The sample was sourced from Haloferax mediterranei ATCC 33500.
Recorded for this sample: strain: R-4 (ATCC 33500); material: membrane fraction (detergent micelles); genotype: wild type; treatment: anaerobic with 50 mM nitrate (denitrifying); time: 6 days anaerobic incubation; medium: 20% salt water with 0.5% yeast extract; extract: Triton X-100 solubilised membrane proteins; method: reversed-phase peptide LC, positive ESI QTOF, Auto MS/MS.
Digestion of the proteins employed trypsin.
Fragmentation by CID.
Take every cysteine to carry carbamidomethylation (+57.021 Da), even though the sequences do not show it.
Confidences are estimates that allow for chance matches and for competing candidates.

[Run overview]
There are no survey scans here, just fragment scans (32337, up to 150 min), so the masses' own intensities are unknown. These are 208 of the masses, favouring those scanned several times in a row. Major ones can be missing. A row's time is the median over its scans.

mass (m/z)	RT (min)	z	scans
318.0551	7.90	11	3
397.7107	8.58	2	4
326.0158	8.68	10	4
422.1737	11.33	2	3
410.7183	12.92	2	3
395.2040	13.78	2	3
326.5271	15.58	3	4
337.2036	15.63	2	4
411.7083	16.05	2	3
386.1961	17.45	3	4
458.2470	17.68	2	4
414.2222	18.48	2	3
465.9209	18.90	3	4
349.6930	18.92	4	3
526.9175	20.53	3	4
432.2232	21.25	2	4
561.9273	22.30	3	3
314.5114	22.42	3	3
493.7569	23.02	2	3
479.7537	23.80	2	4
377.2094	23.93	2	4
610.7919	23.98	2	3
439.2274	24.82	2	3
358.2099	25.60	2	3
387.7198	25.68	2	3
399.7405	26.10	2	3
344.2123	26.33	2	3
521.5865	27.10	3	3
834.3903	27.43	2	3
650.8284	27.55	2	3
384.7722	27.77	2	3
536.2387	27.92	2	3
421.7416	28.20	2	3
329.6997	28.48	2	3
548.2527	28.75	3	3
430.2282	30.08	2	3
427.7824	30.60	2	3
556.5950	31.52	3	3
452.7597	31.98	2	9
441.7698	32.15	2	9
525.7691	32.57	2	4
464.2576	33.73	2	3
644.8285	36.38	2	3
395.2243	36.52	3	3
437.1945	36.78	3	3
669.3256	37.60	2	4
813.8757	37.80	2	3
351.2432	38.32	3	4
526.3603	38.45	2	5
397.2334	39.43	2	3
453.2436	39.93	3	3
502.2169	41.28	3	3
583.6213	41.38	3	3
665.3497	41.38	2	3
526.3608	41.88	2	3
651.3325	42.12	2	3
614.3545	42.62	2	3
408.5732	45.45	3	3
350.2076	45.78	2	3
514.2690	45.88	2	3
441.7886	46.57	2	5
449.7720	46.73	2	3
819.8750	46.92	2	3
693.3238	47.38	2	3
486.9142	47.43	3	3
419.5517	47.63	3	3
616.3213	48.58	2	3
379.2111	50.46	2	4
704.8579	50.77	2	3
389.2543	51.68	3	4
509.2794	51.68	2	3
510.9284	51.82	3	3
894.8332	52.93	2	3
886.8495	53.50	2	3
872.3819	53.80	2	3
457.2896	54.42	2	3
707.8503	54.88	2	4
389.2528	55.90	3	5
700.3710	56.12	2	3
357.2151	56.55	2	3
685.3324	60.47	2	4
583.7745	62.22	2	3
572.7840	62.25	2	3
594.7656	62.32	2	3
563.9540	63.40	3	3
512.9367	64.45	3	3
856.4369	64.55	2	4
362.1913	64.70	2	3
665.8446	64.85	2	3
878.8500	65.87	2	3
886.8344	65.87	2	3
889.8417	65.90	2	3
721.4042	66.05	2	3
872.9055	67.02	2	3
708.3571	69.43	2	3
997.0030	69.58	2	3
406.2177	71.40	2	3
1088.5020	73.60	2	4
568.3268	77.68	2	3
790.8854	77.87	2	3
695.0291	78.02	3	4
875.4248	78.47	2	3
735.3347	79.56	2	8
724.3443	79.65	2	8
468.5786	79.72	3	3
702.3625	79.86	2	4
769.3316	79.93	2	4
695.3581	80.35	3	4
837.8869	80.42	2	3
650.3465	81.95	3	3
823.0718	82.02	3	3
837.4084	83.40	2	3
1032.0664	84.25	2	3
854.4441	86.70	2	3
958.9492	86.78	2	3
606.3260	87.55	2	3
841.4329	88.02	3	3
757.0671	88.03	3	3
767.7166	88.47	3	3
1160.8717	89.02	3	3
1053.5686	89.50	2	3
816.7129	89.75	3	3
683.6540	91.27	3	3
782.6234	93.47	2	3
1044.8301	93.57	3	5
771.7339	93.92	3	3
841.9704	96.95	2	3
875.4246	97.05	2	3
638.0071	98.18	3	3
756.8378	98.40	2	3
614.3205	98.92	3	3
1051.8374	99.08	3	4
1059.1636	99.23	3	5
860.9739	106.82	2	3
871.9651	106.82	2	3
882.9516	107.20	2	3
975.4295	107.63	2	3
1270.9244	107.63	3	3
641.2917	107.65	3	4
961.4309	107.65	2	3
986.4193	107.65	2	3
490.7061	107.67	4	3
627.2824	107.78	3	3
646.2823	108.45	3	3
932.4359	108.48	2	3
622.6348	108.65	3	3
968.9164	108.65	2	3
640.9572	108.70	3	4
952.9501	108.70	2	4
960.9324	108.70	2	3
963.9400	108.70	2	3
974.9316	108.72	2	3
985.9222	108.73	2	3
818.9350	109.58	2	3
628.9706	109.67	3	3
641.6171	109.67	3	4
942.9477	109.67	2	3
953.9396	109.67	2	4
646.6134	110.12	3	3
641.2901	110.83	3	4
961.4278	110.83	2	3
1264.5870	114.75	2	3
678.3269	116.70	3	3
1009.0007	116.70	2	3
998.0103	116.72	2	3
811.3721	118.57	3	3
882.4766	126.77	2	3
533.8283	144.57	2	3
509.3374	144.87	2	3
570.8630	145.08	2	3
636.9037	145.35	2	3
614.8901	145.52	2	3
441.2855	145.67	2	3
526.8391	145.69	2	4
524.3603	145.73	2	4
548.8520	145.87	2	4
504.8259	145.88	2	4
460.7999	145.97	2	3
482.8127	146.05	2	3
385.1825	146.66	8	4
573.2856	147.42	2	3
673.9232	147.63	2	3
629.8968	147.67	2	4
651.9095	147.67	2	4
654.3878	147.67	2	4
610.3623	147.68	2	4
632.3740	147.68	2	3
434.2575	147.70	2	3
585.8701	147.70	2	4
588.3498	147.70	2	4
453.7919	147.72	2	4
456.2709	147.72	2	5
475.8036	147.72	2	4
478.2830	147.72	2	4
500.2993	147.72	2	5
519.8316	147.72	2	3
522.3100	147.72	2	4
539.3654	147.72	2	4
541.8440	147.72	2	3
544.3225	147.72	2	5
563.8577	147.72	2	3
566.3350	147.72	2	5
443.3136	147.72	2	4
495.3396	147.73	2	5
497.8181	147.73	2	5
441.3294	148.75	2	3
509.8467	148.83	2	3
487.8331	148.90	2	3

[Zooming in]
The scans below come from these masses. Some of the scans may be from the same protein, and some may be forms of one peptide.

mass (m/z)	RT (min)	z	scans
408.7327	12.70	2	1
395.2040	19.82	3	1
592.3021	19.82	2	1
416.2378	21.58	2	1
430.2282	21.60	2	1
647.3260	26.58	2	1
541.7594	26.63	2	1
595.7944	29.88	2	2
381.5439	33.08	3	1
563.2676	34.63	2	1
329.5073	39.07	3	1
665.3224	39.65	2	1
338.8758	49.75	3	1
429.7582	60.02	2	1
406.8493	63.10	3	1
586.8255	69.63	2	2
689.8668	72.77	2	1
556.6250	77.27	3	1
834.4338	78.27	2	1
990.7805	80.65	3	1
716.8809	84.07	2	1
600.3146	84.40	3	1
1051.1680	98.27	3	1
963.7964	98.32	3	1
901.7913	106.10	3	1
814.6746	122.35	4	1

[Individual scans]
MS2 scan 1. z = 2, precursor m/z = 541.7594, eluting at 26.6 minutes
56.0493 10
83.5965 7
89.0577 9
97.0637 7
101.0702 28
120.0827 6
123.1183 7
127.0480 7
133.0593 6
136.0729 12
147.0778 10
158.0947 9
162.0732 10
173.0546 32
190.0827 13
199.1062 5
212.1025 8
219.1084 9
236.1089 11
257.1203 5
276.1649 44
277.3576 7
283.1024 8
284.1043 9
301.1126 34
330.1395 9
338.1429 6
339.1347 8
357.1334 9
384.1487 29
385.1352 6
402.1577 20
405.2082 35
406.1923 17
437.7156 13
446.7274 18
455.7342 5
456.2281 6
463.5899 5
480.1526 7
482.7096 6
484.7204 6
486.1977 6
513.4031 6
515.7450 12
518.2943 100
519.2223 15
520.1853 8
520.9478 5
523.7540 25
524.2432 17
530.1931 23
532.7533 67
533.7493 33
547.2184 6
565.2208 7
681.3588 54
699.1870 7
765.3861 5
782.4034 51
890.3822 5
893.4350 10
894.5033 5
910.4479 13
Call: GDQTYLETR
Posterior probability: 0.99
Lower-ranked matches: none in contention
Source protein: DJ-1/PfpI family protein (pfpI, I3R4A3)
Explained peaks: imm(Q) at 101.0702, imm(Y) at 136.0729, y1-NH3 at 158.0947, b2 at 173.0546, y2 at 276.1649, b3-H2O at 283.1024, b3 at 301.1126, b4-H2O at 384.1487, b4-NH3 at 385.1352, b4 at 402.1577, y3 at 405.2082, internal-YLE at 406.1923, y7-H2O^2 at 446.7274, y7^2 at 455.7342, y4 at 518.2943, precursor-H2O^2 at 532.7533, b5-H2O at 547.2184, b5 at 565.2208, y5 at 681.3588, y6-NH3 at 765.3861, y6 at 782.4034, b8-H2O at 890.3822, y7-NH3 at 893.4350, y7 at 910.4479

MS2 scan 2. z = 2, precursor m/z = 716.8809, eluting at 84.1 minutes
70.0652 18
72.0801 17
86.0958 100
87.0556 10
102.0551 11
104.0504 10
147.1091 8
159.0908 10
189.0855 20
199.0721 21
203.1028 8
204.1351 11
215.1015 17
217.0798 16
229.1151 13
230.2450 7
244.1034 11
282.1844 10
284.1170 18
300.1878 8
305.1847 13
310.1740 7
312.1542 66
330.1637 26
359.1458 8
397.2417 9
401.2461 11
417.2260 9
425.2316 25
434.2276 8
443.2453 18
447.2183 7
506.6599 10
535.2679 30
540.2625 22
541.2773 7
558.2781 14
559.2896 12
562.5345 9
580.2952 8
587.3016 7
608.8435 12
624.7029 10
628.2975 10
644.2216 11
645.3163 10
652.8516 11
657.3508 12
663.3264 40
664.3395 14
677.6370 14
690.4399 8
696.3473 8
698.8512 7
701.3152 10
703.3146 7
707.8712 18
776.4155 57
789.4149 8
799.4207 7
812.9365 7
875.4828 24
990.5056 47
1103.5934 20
Call: ESLLDVIQTETGK
Posterior probability: 0.99
Lower-ranked matches: none in contention
Source protein: Aldehyde dehydrogenase (gabD2, I3R7V3)
Explained peaks: imm(V) at 72.0801, imm(L/I) at 86.0958, a1 at 102.0551, a2 at 189.0855, b2-H2O at 199.0721, y2 at 204.1351, internal-DV at 215.1015, b2 at 217.0798, y3 at 305.1847, b3-H2O at 312.1542, b3 at 330.1637, b4-H2O at 425.2316, y4 at 434.2276, b4 at 443.2453, y5 at 535.2679, b5-H2O at 540.2625, b5 at 558.2781, y11^2 at 608.8435, y6-H2O at 645.3163, b6 at 657.3508, y6 at 663.3264, precursor-H2O^2 at 707.8712, y7 at 776.4155, y8 at 875.4828, y9 at 990.5056, y10 at 1103.5934

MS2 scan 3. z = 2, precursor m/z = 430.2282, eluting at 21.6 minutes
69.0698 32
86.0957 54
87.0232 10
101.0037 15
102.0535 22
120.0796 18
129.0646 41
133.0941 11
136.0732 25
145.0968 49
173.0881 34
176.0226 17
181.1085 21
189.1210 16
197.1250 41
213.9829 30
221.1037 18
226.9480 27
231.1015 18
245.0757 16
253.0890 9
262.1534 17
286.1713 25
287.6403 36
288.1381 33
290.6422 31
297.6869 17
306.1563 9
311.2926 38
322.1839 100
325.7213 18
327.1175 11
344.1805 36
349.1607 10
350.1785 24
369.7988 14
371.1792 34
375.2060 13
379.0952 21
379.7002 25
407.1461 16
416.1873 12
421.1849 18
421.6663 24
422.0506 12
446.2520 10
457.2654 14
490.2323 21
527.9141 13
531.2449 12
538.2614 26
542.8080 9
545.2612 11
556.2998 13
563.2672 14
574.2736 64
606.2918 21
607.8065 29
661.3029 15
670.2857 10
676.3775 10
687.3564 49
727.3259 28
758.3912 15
Call: TAIHDFR
Posterior probability: 0.90
Lower-ranked matches: none in contention
Source protein: DJ-1/PfpI family protein (pfpI, I3R4A3)
Explained peaks: imm(L/I) at 86.0957, imm(F) at 120.0796, a2 at 145.0968, b3 at 286.1713, y4^2 at 287.6403, y2 at 322.1839, y5^2 at 344.1805, y6^2 at 379.7002, b5 at 538.2614, y4 at 574.2736, y5 at 687.3564, y6 at 758.3912

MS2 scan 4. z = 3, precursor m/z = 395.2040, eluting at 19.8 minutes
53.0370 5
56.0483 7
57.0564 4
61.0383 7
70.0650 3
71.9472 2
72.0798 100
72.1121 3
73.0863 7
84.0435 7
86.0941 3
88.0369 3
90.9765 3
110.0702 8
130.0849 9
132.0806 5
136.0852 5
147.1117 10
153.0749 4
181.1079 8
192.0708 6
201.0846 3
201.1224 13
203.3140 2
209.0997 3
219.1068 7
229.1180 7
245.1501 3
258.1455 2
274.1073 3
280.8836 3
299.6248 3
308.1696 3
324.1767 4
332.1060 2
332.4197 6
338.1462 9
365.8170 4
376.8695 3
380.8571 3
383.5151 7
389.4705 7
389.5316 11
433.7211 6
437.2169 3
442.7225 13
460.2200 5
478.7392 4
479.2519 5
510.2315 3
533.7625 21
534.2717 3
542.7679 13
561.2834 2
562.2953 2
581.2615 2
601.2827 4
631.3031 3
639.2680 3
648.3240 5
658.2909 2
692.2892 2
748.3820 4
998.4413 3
Call: VEAHVSDAVEK
Posterior probability: 0.99
Lower-ranked matches: none in contention
Source protein: Aldehyde dehydrogenase (gabD2, I3R7V3)
Explained peaks: imm(V) at 72.0798, imm(E-H2O) at 84.0435, imm(H) at 110.0702, y1-NH3 at 130.0849, y1 at 147.1117, internal-EA at 201.0846, a2 at 201.1224, b4^2 at 219.1068, b2 at 229.1180, y2-H2O at 258.1455, internal-AHV at 308.1696, internal-EAH at 338.1462, precursor-NH3^3 at 389.5316, y8-H2O^2 at 433.7211, b4 at 437.2169, y8^2 at 442.7225, y10-H2O^2 at 533.7625, y10^2 at 542.7679, y5 at 561.2834, y6-NH3 at 631.3031, y6 at 648.3240

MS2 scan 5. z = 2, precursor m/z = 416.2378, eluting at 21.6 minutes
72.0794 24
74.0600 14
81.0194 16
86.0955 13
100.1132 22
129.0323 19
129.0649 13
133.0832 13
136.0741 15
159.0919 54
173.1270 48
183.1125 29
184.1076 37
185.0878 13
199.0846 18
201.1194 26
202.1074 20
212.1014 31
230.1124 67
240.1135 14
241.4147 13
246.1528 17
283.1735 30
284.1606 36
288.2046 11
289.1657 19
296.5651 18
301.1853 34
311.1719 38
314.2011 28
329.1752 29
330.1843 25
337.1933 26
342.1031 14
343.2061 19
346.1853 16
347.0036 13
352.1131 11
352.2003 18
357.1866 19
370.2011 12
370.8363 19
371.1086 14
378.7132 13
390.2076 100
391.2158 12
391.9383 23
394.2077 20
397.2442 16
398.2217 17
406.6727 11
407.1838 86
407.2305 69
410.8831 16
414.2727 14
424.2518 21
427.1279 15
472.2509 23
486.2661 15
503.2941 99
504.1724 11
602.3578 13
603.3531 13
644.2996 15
Call: GATVLTGGR
Posterior probability: 0.99
Lower-ranked matches: none in contention
Source protein: Aldehyde dehydrogenase (gabD2, I3R7V3)
Explained peaks: imm(V) at 72.0794, imm(T) at 74.0600, imm(L/I) at 86.0955, b2 at 129.0649, b3-H2O at 212.1014, b3 at 230.1124, y3 at 289.1657, b4-H2O at 311.1719, y7-H2O^2 at 343.2061, y4 at 390.2076, precursor-H2O^2 at 407.2305, b5-H2O at 424.2518, y5-NH3 at 486.2661, y5 at 503.2941, y6 at 602.3578

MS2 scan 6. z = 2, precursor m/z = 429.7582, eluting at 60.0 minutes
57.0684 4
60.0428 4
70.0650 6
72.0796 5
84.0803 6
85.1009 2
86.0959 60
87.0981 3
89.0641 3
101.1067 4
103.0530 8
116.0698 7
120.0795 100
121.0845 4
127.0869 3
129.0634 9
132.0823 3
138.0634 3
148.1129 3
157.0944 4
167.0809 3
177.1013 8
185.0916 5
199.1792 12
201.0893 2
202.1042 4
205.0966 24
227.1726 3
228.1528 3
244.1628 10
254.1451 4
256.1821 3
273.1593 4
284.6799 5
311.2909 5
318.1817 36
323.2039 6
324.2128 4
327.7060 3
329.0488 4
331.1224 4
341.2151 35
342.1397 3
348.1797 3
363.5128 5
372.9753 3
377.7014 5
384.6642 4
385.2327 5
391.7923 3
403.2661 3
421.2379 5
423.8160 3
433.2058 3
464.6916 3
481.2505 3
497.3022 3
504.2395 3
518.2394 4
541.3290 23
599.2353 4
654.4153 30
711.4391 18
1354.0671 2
Call: FGLLSPPK
Posterior probability: 0.98
Lower-ranked matches: none in contention
Source protein: Aldehyde dehydrogenase (gabD2, I3R7V3)
Explained peaks: imm(S) at 60.0428, imm(P) at 70.0650, imm(K-NH3) at 84.0803, imm(L/I) at 86.0959, imm(L/I) iso1 at 87.0981, imm(K) at 101.1067, imm(F) at 120.0795, imm(F) iso1 at 121.0845, internal-SP-H2O at 167.0809, a2 at 177.1013, internal-SP at 185.0916, internal-LL-CO at 199.1792, b2 at 205.0966, internal-LL at 227.1726, y2 at 244.1628, b3 at 318.1817, y3-H2O at 323.2039, y3 at 341.2151, precursor-NH3^2 at 421.2379, y5 at 541.3290, y6 at 654.4153, y7 at 711.4391

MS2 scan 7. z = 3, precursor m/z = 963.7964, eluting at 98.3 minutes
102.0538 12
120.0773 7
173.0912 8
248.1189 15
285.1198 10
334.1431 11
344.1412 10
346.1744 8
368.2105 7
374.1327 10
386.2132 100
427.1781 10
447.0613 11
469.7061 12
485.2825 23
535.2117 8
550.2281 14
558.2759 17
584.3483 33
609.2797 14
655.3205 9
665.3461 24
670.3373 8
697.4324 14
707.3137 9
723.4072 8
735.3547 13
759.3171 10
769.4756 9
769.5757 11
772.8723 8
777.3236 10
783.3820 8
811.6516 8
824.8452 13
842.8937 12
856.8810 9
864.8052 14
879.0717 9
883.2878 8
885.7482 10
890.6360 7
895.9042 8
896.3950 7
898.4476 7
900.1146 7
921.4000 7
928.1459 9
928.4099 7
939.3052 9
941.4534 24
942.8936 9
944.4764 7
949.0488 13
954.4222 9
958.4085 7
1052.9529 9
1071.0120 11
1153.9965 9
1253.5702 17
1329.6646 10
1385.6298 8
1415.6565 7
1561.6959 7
Call: GHDFVLNATFDEVDPADYDALVVPGGR
Posterior probability: 0.90
Lower-ranked matches: none in contention
Source protein: DJ-1/PfpI family protein (pfpI, I3R4A3)
Explained peaks: imm(E) at 102.0538, internal-DEV at 344.1412, y4 at 386.2132, y5 at 485.2825, y6 at 584.3483, b11^2 at 609.2797, y13^2 at 665.3461, y7 at 697.4324, b7 at 783.3820, b19-NH3^2 at 1052.9529, y13 at 1329.6646

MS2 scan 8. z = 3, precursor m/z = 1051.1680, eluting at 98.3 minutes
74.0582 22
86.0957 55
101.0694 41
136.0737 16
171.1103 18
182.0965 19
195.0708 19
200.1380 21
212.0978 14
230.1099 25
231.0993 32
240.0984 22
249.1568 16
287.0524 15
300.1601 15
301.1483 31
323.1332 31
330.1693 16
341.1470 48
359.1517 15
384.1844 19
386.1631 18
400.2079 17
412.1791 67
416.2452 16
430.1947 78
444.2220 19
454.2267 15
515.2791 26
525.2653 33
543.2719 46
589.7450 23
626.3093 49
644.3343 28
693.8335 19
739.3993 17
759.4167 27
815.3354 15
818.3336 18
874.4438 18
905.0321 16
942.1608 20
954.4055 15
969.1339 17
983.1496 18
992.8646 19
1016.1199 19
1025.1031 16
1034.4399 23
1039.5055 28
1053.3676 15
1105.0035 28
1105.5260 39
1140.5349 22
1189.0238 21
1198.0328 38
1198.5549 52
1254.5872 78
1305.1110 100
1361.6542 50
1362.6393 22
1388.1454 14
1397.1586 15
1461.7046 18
Call: ETQALTLDAGYDYDHDVGSLLDQELLEK
Posterior probability: 0.90
Lower-ranked matches: none in contention
Source protein: Aldehyde dehydrogenase (gabD2, I3R7V3)
Explained peaks: y1^2 at 74.0582, imm(L/I) at 86.0957, imm(Q) at 101.0694, imm(Y) at 136.0737, internal-TQ at 230.1099, b2 at 231.0993, internal-TQA at 301.1483, b3-H2O at 341.1470, b3 at 359.1517, b4-H2O at 412.1791, b4 at 430.1947, a5 at 515.2791, b5-H2O at 525.2653, b5 at 543.2719, b6-H2O at 626.3093, b6 at 644.3343, b7-H2O at 739.3993, y6 at 759.4167, y7 at 874.4438, b17^2 at 954.4055, y19^2 at 1105.0035, y20^2 at 1140.5349, y21-H2O^2 at 1189.0238, y21^2 at 1198.0328, y22^2 at 1254.5872, y23^2 at 1305.1110, y24^2 at 1361.6542, y25-H2O^2 at 1388.1454, y25^2 at 1397.1586

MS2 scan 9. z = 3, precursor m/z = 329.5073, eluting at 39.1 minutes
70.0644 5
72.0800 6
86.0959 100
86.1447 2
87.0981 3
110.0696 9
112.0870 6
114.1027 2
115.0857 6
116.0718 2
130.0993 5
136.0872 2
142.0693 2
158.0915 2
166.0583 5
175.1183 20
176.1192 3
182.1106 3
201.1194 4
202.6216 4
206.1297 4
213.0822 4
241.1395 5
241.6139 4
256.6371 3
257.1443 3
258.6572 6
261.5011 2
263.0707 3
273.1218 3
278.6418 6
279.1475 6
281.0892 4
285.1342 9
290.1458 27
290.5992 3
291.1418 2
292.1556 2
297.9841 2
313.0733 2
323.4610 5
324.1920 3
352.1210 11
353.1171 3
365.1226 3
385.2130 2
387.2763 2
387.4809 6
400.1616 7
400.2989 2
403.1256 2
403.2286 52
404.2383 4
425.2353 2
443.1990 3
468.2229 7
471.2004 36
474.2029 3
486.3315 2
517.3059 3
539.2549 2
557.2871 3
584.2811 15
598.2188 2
Call: FHDALLDR
Posterior probability: 0.99
Lower-ranked matches: none in contention
Source protein: Aldehyde dehydrogenase (gabD2, I3R7V3)
Explained peaks: imm(L/I) at 86.0959, imm(L/I) iso1 at 87.0981, imm(H) at 110.0696, imm(R-NH3) at 112.0870, y1-NH3 at 158.0915, y1 at 175.1183, y4^2 at 258.6572, y2-NH3 at 273.1218, b2 at 285.1342, y2 at 290.1458, b3 at 400.1616, y3 at 403.2286, b4 at 471.2004, b5 at 584.2811

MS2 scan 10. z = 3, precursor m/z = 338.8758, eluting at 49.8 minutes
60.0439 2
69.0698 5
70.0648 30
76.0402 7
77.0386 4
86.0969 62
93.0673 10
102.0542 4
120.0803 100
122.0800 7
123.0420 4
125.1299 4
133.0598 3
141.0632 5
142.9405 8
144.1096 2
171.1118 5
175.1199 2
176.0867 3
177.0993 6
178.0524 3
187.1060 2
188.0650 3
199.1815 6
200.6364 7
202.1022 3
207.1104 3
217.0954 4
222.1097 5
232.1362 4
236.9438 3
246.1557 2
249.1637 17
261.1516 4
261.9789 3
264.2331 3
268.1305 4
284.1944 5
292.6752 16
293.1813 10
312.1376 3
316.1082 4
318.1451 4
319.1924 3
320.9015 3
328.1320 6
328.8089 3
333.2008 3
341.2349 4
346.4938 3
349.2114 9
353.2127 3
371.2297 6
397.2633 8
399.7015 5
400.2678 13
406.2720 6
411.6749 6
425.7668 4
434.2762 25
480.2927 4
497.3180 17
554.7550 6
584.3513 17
Call: FGLLSPPKR
Posterior probability: 0.99
Lower-ranked matches: none in contention
Source protein: Aldehyde dehydrogenase (gabD2, I3R7V3)
Explained peaks: imm(S) at 60.0439, imm(P) at 70.0648, imm(L/I) at 86.0969, imm(F) at 120.0803, internal-GL at 171.1118, y1 at 175.1199, a2 at 177.0993, y3^2 at 200.6364, y4^2 at 249.1637, internal-GLL at 284.1944, y5^2 at 292.6752, precursor-NH3^3 at 333.2008, internal-GLLS at 371.2297, y3 at 400.2678, y8-NH3^2 at 425.7668, y8^2 at 434.2762, y4-NH3 at 480.2927, y4 at 497.3180, y5 at 584.3513

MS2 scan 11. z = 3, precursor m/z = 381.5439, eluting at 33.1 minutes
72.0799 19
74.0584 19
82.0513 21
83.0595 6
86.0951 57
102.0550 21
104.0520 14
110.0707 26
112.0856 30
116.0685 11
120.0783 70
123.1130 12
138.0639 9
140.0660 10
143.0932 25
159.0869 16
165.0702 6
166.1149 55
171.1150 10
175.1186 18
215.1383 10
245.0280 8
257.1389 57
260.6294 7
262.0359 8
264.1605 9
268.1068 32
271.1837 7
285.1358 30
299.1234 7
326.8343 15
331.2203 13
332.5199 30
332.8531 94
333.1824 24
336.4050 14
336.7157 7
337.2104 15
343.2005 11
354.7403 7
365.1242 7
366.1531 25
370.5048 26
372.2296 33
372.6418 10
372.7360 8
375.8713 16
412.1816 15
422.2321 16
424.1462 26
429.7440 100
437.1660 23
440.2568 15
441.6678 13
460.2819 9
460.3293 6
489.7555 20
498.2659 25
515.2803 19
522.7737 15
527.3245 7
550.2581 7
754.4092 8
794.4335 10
Relative to scan 9, the neutral mass is about 156.11 Da heavier. Recurring here: scan 9's b2 and y1. Shifted by that mass, divided by the ion's charge: that scan's y4^2 to 336.7157 (y5^2 here).
Call: FHDALLDRR
Posterior probability: 0.90
Lower-ranked matches: none in contention
Source protein: Aldehyde dehydrogenase (gabD2, I3R7V3)
Explained peaks: imm(L/I) at 86.0951, imm(H) at 110.0707, imm(R-NH3) at 112.0856, imm(F) at 120.0783, y2^2 at 166.1149, y1 at 175.1186, a2 at 257.1389, b2 at 285.1358, y2 at 331.2203, y8^3 at 332.5199, y5^2 at 336.7157, y6^2 at 372.2296, precursor-NH3^3 at 375.8713, y7^2 at 429.7440, y8-NH3^2 at 489.7555, y8^2 at 498.2659

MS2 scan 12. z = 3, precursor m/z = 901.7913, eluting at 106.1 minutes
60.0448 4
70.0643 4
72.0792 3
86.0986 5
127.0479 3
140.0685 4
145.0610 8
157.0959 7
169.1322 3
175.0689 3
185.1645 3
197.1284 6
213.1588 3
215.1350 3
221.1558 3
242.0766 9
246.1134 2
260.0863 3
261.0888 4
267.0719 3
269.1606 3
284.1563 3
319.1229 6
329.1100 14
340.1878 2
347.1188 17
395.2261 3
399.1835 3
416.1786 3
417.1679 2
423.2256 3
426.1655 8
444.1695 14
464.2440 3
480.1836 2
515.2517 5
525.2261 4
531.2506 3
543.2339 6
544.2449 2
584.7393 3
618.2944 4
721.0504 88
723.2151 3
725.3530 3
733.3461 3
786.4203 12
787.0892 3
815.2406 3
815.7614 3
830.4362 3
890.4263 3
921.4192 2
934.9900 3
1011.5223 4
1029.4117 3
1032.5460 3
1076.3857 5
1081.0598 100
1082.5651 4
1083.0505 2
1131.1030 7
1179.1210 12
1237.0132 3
Call: (carb)-TDSPVPPVTSAQLESLAHLVSPDGSR
Posterior probability: 0.40
Lower-ranked matches: something unlisted - 0.60
Source protein: Aldehyde dehydrogenase (gabD2, I3R7V3), if the peptide is right
Explained peaks: imm(S) at 60.0448, imm(P) at 70.0643, imm(V) at 72.0792, imm(L/I) at 86.0986, b1 at 145.0610, internal-PV-CO at 169.1322, internal-LV-CO at 185.1645, internal-PV at 197.1284, internal-LV at 213.1588, b2-H2O at 242.0766, b2 at 260.0863, a3 at 319.1229, b3-H2O at 329.1100, b3 at 347.1188, internal-PPVT at 395.2261, internal-DSPV at 399.1835, a4 at 416.1786, y4-NH3 at 417.1679, b4-H2O at 426.1655, b4 at 444.1695, b5-H2O at 525.2261, y5 at 531.2506, b5 at 543.2339, y6 at 618.2944, y23^3 at 786.4203, y8 at 830.4362, y20^2 at 1032.5460, y21^2 at 1081.0598, y23^2 at 1179.1210

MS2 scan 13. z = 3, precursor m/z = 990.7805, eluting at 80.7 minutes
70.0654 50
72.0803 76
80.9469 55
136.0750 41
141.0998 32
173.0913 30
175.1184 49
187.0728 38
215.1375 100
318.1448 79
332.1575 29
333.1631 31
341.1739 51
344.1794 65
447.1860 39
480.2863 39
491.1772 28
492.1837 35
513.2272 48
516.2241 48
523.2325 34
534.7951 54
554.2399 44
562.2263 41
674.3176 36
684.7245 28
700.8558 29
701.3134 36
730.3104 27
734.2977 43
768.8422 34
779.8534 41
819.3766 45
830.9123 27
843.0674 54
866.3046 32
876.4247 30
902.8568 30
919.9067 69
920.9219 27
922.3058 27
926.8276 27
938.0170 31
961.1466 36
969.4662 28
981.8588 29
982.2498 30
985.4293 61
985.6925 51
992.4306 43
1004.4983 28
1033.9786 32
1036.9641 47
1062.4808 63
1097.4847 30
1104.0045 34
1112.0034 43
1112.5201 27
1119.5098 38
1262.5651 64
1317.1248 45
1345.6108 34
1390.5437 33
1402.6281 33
Call: APYDDSVVGEVPLCTPEDVQSTVDEAR and a sodium ion in place of a proton (+21.982 Da), position not fixed by the fragments
Posterior probability: 0.40
Lower-ranked matches: something unlisted - 0.60
Source protein: Aldehyde dehydrogenase (gabD2, I3R7V3), if the peptide is right
Explained peaks: imm(P) at 70.0654, imm(V) at 72.0803, imm(Y) at 136.0750, a2 at 141.0998, y1 at 175.1184, b3 at 332.1575, b4 at 447.1860, internal-PYDD at 491.1772, b7-H2O at 730.3104, y16^2 at 919.9067, y17^2 at 969.4662, y9 at 1004.4983, y18^2 at 1033.9786, y19^2 at 1062.4808, y20^2 at 1112.0034, y10 at 1119.5098, y23^2 at 1262.5651

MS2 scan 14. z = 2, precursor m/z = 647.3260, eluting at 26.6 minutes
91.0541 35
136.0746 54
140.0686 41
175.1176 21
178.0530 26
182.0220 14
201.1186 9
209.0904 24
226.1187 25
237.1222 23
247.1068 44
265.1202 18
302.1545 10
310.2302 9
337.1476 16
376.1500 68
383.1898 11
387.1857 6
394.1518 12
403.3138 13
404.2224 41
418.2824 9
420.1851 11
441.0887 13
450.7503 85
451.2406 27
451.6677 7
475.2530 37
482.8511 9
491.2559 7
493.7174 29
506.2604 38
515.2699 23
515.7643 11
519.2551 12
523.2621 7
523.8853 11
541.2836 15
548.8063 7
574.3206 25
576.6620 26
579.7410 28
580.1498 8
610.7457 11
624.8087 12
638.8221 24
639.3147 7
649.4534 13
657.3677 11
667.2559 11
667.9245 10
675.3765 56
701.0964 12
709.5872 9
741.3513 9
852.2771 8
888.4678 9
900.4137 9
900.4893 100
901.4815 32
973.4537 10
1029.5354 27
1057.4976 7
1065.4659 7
Call: YTEPQTVATQR
Posterior probability: 0.99
Lower-ranked matches: none in contention
Source protein: Aldehyde dehydrogenase (gabD2, I3R7V3)
Explained peaks: imm(Y) at 136.0746, y1 at 175.1176, internal-PQ at 226.1187, a2 at 237.1222, b2-H2O at 247.1068, b2 at 265.1202, b3-H2O at 376.1500, y3 at 404.2224, y8^2 at 450.7503, y4 at 475.2530, y9-H2O^2 at 506.2604, y9^2 at 515.2699, y5 at 574.3206, precursor-NH3^2 at 638.8221, y6-H2O at 657.3677, y6 at 675.3765, y8 at 900.4893, b9-H2O at 973.4537, y9 at 1029.5354

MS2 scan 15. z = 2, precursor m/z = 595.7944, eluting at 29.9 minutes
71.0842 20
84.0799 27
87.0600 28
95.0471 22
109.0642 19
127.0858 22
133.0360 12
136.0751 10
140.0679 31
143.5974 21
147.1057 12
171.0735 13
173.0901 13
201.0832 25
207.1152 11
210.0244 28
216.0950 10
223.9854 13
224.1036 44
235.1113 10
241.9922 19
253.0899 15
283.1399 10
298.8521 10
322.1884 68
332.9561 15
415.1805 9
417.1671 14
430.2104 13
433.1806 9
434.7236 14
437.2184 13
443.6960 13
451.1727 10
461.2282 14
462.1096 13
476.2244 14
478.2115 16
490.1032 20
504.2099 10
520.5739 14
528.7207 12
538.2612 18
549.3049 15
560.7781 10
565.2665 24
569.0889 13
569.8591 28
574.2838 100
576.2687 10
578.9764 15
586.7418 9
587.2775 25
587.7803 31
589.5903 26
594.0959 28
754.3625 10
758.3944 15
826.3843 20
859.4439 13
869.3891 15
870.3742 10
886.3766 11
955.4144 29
Against scan 3, the neutral mass is about 331.13 Da heavier. The peaks in common include that scan's y2, y4 and y6. Shifted by that mass: that scan's b5 to 869.3891 (b7 here).
Call: (carb)-CKTAIHDFR
Posterior probability: 0.60
Lower-ranked matches: CK(carb)TAIHDFR - 0.30
The peaks do not settle the modification site.
Source protein: DJ-1/PfpI family protein (pfpI, I3R4A3)
Explained peaks for the first candidate: imm(K-NH3) at 84.0799, y2 at 322.1884, b3-H2O at 415.1805, b3 at 433.1806, y3 at 437.2184, y4 at 574.2838, precursor-NH3^2 at 587.2775, precursor-NH3^2 iso1 at 587.7803, b6 at 754.3625, y6 at 758.3944, y7 at 859.4439, b7 at 869.3891

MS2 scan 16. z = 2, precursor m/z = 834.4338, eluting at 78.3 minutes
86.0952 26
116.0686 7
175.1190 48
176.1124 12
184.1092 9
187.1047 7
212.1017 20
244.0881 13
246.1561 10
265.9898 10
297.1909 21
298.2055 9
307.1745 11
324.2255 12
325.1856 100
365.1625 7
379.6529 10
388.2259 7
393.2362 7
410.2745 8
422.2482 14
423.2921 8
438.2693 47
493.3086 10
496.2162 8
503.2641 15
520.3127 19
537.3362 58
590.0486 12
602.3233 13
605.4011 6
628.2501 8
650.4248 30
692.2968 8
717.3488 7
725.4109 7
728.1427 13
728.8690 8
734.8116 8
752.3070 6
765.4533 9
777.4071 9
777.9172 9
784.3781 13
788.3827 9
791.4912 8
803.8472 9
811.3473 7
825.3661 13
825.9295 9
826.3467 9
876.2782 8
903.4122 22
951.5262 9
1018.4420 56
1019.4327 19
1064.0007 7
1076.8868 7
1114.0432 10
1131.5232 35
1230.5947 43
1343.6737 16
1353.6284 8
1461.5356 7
Call: NPLLVLDDADVDAAAR
Posterior probability: 0.99
Lower-ranked matches: none in contention
Source protein: Aldehyde dehydrogenase (gabD2, I3R7V3)
Explained peaks: imm(L/I) at 86.0952, y1 at 175.1190, a2 at 184.1092, b2 at 212.1017, y2 at 246.1561, a3 at 297.1909, b3-H2O at 307.1745, internal-PLL at 324.2255, b3 at 325.1856, y4 at 388.2259, a4 at 410.2745, internal-PLLV at 423.2921, b4 at 438.2693, b5-NH3 at 520.3127, b5 at 537.3362, y6 at 602.3233, b6 at 650.4248, y7 at 717.3488, b7 at 765.4533, y15^2 at 777.4071, y8 at 788.3827, precursor-NH3^2 at 825.9295, y9 at 903.4122, y10 at 1018.4420, y11 at 1131.5232, y12 at 1230.5947, y13 at 1343.6737

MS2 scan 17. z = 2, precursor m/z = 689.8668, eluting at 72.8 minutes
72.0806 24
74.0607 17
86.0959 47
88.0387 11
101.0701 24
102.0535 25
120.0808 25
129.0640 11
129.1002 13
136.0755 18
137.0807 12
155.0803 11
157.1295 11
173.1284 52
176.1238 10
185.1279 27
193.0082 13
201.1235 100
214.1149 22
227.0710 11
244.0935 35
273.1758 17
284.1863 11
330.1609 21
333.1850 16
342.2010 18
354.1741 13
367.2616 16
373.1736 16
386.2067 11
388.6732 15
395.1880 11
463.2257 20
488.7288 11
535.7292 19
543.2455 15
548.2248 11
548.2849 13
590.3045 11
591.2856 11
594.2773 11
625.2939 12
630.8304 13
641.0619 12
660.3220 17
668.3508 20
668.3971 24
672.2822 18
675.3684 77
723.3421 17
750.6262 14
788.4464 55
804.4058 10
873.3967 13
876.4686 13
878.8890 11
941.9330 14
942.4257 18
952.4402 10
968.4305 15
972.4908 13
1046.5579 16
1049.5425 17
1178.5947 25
Call: no peptide assigned

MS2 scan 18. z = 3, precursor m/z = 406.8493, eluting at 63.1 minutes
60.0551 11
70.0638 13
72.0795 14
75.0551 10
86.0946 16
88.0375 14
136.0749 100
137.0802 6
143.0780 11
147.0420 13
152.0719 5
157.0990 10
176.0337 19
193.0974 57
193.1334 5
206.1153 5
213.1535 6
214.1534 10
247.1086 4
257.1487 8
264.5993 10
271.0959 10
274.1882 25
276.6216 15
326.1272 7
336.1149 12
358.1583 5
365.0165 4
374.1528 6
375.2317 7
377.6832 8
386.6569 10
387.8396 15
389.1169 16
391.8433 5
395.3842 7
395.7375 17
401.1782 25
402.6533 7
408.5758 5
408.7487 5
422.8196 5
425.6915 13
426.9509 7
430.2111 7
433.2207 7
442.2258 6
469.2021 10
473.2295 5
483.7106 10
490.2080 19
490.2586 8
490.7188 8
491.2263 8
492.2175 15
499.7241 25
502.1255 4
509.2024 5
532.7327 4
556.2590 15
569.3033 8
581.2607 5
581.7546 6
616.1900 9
Call: GYDELLDTVR plus a calcium ion in place of two protons (+37.947 Da), site not determined
Posterior probability: 0.90
Lower-ranked matches: none in contention
Source protein: DJ-1/PfpI family protein (pfpI, I3R4A3)
Explained peaks: imm(V) at 72.0795, imm(L/I) at 86.0946, imm(D) at 88.0375, imm(Y) at 136.0749, imm(Y) iso1 at 137.0802, a2 at 193.0974, y2 at 274.1882, b3 at 336.1149, y3 at 375.2317, y9^3 at 387.8396, precursor-NH3^3 at 401.1782, y4-NH3 at 473.2295, y4 at 490.2586, y8-H2O^2 at 490.7188, y8^2 at 499.7241, y9^2 at 581.2607, b5 at 616.1900

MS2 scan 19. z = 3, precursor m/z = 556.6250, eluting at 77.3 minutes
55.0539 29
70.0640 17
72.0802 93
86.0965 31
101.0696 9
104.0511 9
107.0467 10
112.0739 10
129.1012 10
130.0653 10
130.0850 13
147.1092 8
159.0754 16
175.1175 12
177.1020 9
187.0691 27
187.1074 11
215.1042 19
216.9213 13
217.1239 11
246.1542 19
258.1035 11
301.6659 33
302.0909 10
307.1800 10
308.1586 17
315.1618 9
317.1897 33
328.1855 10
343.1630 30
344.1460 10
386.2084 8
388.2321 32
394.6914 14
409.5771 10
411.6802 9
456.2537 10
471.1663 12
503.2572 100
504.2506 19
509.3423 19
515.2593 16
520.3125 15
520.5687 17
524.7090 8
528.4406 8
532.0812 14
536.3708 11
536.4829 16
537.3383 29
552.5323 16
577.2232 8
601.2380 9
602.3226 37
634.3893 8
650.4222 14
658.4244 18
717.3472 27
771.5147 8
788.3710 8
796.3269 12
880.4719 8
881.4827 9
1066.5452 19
The same neutral mass as scan 16, in a different charge state. Shared peaks include scan 16's b5, b6, y1, y2, y4, y6, y7 and y8.
Call: NPLLVLDDADVDAAAR
Posterior probability: 0.99
Lower-ranked matches: none in contention
Source protein: Aldehyde dehydrogenase (gabD2, I3R7V3)
Explained peaks: imm(P) at 70.0640, imm(V) at 72.0802, imm(L/I) at 86.0965, internal-DA-CO at 159.0754, y1 at 175.1175, internal-DA at 187.0691, y2 at 246.1542, y6^2 at 301.6659, b3-H2O at 307.1800, b3-NH3 at 308.1586, y3 at 317.1897, internal-VLD at 328.1855, internal-LDD at 344.1460, y4 at 388.2321, y8^2 at 394.6914, y5 at 503.2572, a5 at 509.3423, b5-NH3 at 520.3125, b5 at 537.3383, y6 at 602.3226, b6 at 650.4222, y7 at 717.3472, y8 at 788.3710, b8 at 880.4719, b8 iso1 at 881.4827, b10 at 1066.5452

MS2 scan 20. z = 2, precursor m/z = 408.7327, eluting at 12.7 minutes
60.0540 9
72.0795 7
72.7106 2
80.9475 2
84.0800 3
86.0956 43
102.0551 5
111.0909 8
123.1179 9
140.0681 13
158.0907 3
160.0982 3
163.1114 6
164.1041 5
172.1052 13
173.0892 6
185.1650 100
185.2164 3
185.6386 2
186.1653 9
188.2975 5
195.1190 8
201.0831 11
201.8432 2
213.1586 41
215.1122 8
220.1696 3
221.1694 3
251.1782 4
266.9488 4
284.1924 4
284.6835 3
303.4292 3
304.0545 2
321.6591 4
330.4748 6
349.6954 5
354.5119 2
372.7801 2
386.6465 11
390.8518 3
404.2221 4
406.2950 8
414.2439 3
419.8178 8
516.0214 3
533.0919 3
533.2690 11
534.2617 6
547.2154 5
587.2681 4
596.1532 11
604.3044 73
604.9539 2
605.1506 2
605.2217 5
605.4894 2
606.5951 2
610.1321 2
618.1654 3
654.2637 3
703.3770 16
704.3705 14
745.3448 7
Call: IVAETAGR
Posterior probability: 0.90
Lower-ranked matches: none in contention
Source protein: Aldehyde dehydrogenase (gabD2, I3R7V3)
Explained peaks: imm(V) at 72.0795, imm(L/I) at 86.0956, imm(E) at 102.0551, y1-NH3 at 158.0907, a2 at 185.1650, b2 at 213.1586, y2-NH3 at 215.1122, b3 at 284.1924, y4 at 404.2221, y5 at 533.2690, y6-NH3 at 587.2681, y6 at 604.3044, y7 at 703.3770

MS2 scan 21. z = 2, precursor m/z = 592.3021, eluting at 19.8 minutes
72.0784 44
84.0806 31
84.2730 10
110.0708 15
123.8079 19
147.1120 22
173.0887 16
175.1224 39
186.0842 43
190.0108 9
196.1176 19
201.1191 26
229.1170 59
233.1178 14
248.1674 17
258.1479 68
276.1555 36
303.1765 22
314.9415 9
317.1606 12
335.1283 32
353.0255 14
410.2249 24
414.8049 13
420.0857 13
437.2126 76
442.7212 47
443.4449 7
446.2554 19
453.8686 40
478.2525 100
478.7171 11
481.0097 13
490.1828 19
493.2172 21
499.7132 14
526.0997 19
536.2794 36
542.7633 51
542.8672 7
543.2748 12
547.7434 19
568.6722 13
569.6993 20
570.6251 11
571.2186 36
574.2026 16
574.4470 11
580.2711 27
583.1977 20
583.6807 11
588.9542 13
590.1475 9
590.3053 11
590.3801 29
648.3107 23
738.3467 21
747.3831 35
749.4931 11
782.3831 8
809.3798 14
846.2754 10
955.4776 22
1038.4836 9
Same neutral mass as scan 4, at another charge and at about the same time. The peaks in common include that scan's b2, b4, y1, y6, y8^2 and y10^2.
Call: VEAHVSDAVEK
Posterior probability: 0.99
Lower-ranked matches: none in contention
Source protein: Aldehyde dehydrogenase (gabD2, I3R7V3)
Explained peaks: imm(V) at 72.0784, imm(K-NH3) at 84.0806, imm(H) at 110.0708, y1 at 147.1120, a2 at 201.1191, b2 at 229.1170, y2-H2O at 258.1479, y2 at 276.1555, b4 at 437.2126, y8^2 at 442.7212, y4 at 446.2554, y9^2 at 478.2525, b5 at 536.2794, y10^2 at 542.7633, y5-H2O at 543.2748, y6 at 648.3107, b7 at 738.3467, y7 at 747.3831, b8 at 809.3798, y9 at 955.4776

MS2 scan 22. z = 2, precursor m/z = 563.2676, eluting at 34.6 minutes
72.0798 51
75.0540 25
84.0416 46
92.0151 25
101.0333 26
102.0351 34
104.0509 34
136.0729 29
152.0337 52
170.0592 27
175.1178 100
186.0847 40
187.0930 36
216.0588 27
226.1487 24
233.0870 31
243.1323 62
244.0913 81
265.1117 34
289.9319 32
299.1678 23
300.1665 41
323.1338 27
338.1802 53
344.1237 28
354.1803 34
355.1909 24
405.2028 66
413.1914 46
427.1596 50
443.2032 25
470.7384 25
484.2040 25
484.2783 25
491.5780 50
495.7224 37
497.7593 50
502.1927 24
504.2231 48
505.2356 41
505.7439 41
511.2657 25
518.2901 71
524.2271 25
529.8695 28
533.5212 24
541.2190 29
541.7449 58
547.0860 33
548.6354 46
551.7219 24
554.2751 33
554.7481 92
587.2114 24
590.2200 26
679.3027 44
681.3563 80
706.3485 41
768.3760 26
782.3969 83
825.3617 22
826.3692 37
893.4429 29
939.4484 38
Compared with scan 1, this peptide measures about 43.02 Da heavier. Recurring here: scan 1's y3, y4, y5 and y6. Shifted by that mass: that scan's b3 to 344.1237.
Call: (carb)-GDQTYLETR
Posterior probability: 0.85
Lower-ranked matches: something unlisted - 0.15
Source protein: DJ-1/PfpI family protein (pfpI, I3R4A3)
Explained peaks: b1 at 101.0333, imm(Y) at 136.0729, y1 at 175.1178, b2 at 216.0588, b3 at 344.1237, y3 at 405.2028, b4-H2O at 427.1596, y4 at 518.2901, precursor-NH3^2 at 554.7481, b5-H2O at 590.2200, y5 at 681.3563, y6 at 782.3969, y7-NH3 at 893.4429

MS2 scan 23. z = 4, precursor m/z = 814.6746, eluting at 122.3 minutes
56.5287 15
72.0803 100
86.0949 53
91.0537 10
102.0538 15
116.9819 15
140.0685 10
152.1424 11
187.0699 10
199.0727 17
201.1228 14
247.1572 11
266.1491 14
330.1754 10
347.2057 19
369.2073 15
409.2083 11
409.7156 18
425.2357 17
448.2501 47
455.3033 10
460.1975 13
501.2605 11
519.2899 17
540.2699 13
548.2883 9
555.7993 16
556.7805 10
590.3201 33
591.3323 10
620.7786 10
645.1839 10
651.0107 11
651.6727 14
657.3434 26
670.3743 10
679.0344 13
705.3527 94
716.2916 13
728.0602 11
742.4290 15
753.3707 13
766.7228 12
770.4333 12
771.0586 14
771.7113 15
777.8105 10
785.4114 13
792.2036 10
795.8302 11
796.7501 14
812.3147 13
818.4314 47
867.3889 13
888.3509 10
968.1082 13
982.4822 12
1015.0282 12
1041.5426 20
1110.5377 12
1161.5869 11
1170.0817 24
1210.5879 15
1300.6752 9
Call: no confident match

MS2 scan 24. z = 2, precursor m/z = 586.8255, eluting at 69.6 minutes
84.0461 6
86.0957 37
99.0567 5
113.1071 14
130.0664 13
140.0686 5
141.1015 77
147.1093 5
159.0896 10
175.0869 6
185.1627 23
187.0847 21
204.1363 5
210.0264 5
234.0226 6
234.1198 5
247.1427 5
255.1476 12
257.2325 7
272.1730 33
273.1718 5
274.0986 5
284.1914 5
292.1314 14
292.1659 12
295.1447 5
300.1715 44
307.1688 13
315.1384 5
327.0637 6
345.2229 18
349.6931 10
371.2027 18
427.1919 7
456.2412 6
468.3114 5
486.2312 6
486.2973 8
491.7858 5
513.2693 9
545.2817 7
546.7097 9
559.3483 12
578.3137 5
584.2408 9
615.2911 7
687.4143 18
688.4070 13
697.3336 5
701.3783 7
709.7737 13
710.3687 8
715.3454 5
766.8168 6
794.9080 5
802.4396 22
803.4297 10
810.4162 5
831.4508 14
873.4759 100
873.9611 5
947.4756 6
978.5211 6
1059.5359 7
Call: LWADGATLGLR
Posterior probability: 0.99
Lower-ranked matches: none in contention
Source protein: Aldehyde dehydrogenase (gabD2, I3R7V3)
Explained peaks: imm(L/I) at 86.0957, imm(W) at 159.0896, a2 at 272.1730, b2 at 300.1715, y3 at 345.2229, b3 at 371.2027, b4 at 486.2312, y5 at 559.3483, precursor-NH3^2 at 578.3137, y7 at 687.4143, b7-H2O at 697.3336, b7 at 715.3454, y8 at 802.4396, b8-H2O at 810.4162, y9 at 873.4759

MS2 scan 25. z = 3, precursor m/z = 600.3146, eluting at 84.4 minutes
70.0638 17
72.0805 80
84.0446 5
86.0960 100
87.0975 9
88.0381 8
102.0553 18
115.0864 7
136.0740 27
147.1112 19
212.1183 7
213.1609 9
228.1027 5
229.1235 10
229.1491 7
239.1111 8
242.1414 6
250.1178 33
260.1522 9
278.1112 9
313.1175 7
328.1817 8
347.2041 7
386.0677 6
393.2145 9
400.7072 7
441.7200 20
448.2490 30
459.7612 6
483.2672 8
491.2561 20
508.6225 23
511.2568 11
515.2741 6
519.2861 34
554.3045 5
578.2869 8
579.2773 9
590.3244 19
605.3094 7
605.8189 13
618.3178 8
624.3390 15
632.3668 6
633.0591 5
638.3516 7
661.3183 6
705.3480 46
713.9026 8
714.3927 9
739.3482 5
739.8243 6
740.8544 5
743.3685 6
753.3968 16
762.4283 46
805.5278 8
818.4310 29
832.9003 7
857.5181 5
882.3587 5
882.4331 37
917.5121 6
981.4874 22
Call: ARPDALEEVLDAATTAR
Posterior probability: 0.99
Lower-ranked matches: none in contention
Source protein: Aldehyde dehydrogenase (gabD2, I3R7V3)
Explained peaks: imm(P) at 70.0638, imm(V) at 72.0805, imm(E-H2O) at 84.0446, imm(L/I) at 86.0960, imm(D) at 88.0381, imm(E) at 102.0553, internal-VL at 213.1609, y5^2 at 260.1522, y3 at 347.2041, b8^2 at 441.7200, y4 at 448.2490, a5 at 483.2672, b9^2 at 491.2561, b5 at 511.2568, y10-NH3^2 at 515.2741, y5 at 519.2861, y6 at 590.3244, b11^2 at 605.3094, b6 at 624.3390, y7 at 705.3480, b7 at 753.3968, y8 at 818.4310, b8 at 882.4331, y9 at 917.5121, b9 at 981.4874

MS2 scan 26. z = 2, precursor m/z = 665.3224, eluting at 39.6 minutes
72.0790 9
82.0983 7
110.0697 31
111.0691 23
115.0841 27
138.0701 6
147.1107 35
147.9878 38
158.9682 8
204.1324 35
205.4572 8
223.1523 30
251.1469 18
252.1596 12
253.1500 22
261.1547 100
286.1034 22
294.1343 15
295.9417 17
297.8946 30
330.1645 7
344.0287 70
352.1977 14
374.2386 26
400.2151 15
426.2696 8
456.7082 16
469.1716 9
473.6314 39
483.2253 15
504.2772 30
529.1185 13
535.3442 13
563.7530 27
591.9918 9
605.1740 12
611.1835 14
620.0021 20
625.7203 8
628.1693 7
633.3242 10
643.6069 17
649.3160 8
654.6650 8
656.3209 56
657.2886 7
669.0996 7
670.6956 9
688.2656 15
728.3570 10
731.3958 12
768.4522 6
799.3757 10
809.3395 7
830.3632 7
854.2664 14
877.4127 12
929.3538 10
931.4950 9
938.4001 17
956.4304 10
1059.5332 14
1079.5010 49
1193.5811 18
Call: HLTDCSLELGGK
Posterior probability: 0.90
Lower-ranked matches: none in contention
Source protein: Aldehyde dehydrogenase (gabD2, I3R7V3)
Explained peaks: imm(H) at 110.0697, y1 at 147.1107, y2 at 204.1324, a2 at 223.1523, b2 at 251.1469, y3 at 261.1547, internal-LTD at 330.1645, b3 at 352.1977, y4 at 374.2386, b10^2 at 563.7530, precursor-H2O^2 at 656.3209, b8-H2O at 938.4001, b8 at 956.4304, y10 at 1079.5010

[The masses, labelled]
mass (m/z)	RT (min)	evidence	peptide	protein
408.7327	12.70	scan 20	IVAETAGR	gabD2
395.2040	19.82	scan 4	VEAHVSDAVEK	gabD2
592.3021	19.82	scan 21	VEAHVSDAVEK	gabD2
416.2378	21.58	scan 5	GATVLTGGR	gabD2
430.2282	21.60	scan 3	TAIHDFR	pfpI
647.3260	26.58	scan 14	YTEPQTVATQR	gabD2
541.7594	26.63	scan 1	GDQTYLETR	pfpI
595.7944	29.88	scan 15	(carb)-CKTAIHDFR (site uncertain)	pfpI
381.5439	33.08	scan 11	FHDALLDRR	gabD2
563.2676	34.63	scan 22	(carb)-GDQTYLETR	pfpI
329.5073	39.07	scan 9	FHDALLDR	gabD2
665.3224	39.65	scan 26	HLTDCSLELGGK	gabD2
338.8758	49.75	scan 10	FGLLSPPKR	gabD2
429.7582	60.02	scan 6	FGLLSPPK	gabD2
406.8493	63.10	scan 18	GYDELLDTVR, carrying a calcium ion in place of two protons (+37.947 Da) at an undetermined site	pfpI
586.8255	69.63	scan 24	LWADGATLGLR	gabD2
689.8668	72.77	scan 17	not assigned	-
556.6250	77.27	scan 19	NPLLVLDDADVDAAAR	gabD2
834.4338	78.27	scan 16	NPLLVLDDADVDAAAR	gabD2
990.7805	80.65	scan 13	APYDDSVVGEVPLCTPEDVQSTVDEAR, carrying a sodium ion in place of a proton (+21.982 Da) at an undetermined site (only a guess)	gabD2, if the peptide is right
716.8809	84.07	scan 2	ESLLDVIQTETGK	gabD2
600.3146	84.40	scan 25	ARPDALEEVLDAATTAR	gabD2
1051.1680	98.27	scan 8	ETQALTLDAGYDYDHDVGSLLDQELLEK	gabD2
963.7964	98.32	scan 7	GHDFVLNATFDEVDPADYDALVVPGGR	pfpI
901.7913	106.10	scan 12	(carb)-TDSPVPPVTSAQLESLAHLVSPDGSR (only a guess)	gabD2, if the peptide is right
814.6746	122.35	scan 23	not assigned	-

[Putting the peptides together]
- Scans 1, 3, 7, 15, 18 and 22: 5 peptides of DJ-1/PfpI family protein (pfpI, I3R4A3). These scans cover residues 46-90 and 97-106 of its 198 residues.
- Scans 2, 4, 5, 6, 8, 9, 10, 11, 14, 16, 19, 20, 21, 24, 25 and 26: 14 peptides of Aldehyde dehydrogenase (gabD2, I3R7V3). These scans cover residues 81-119, 242-277, 314-361, 478-497 and 501-511 of its 521 residues. Scans 12 and 13 may belong here too.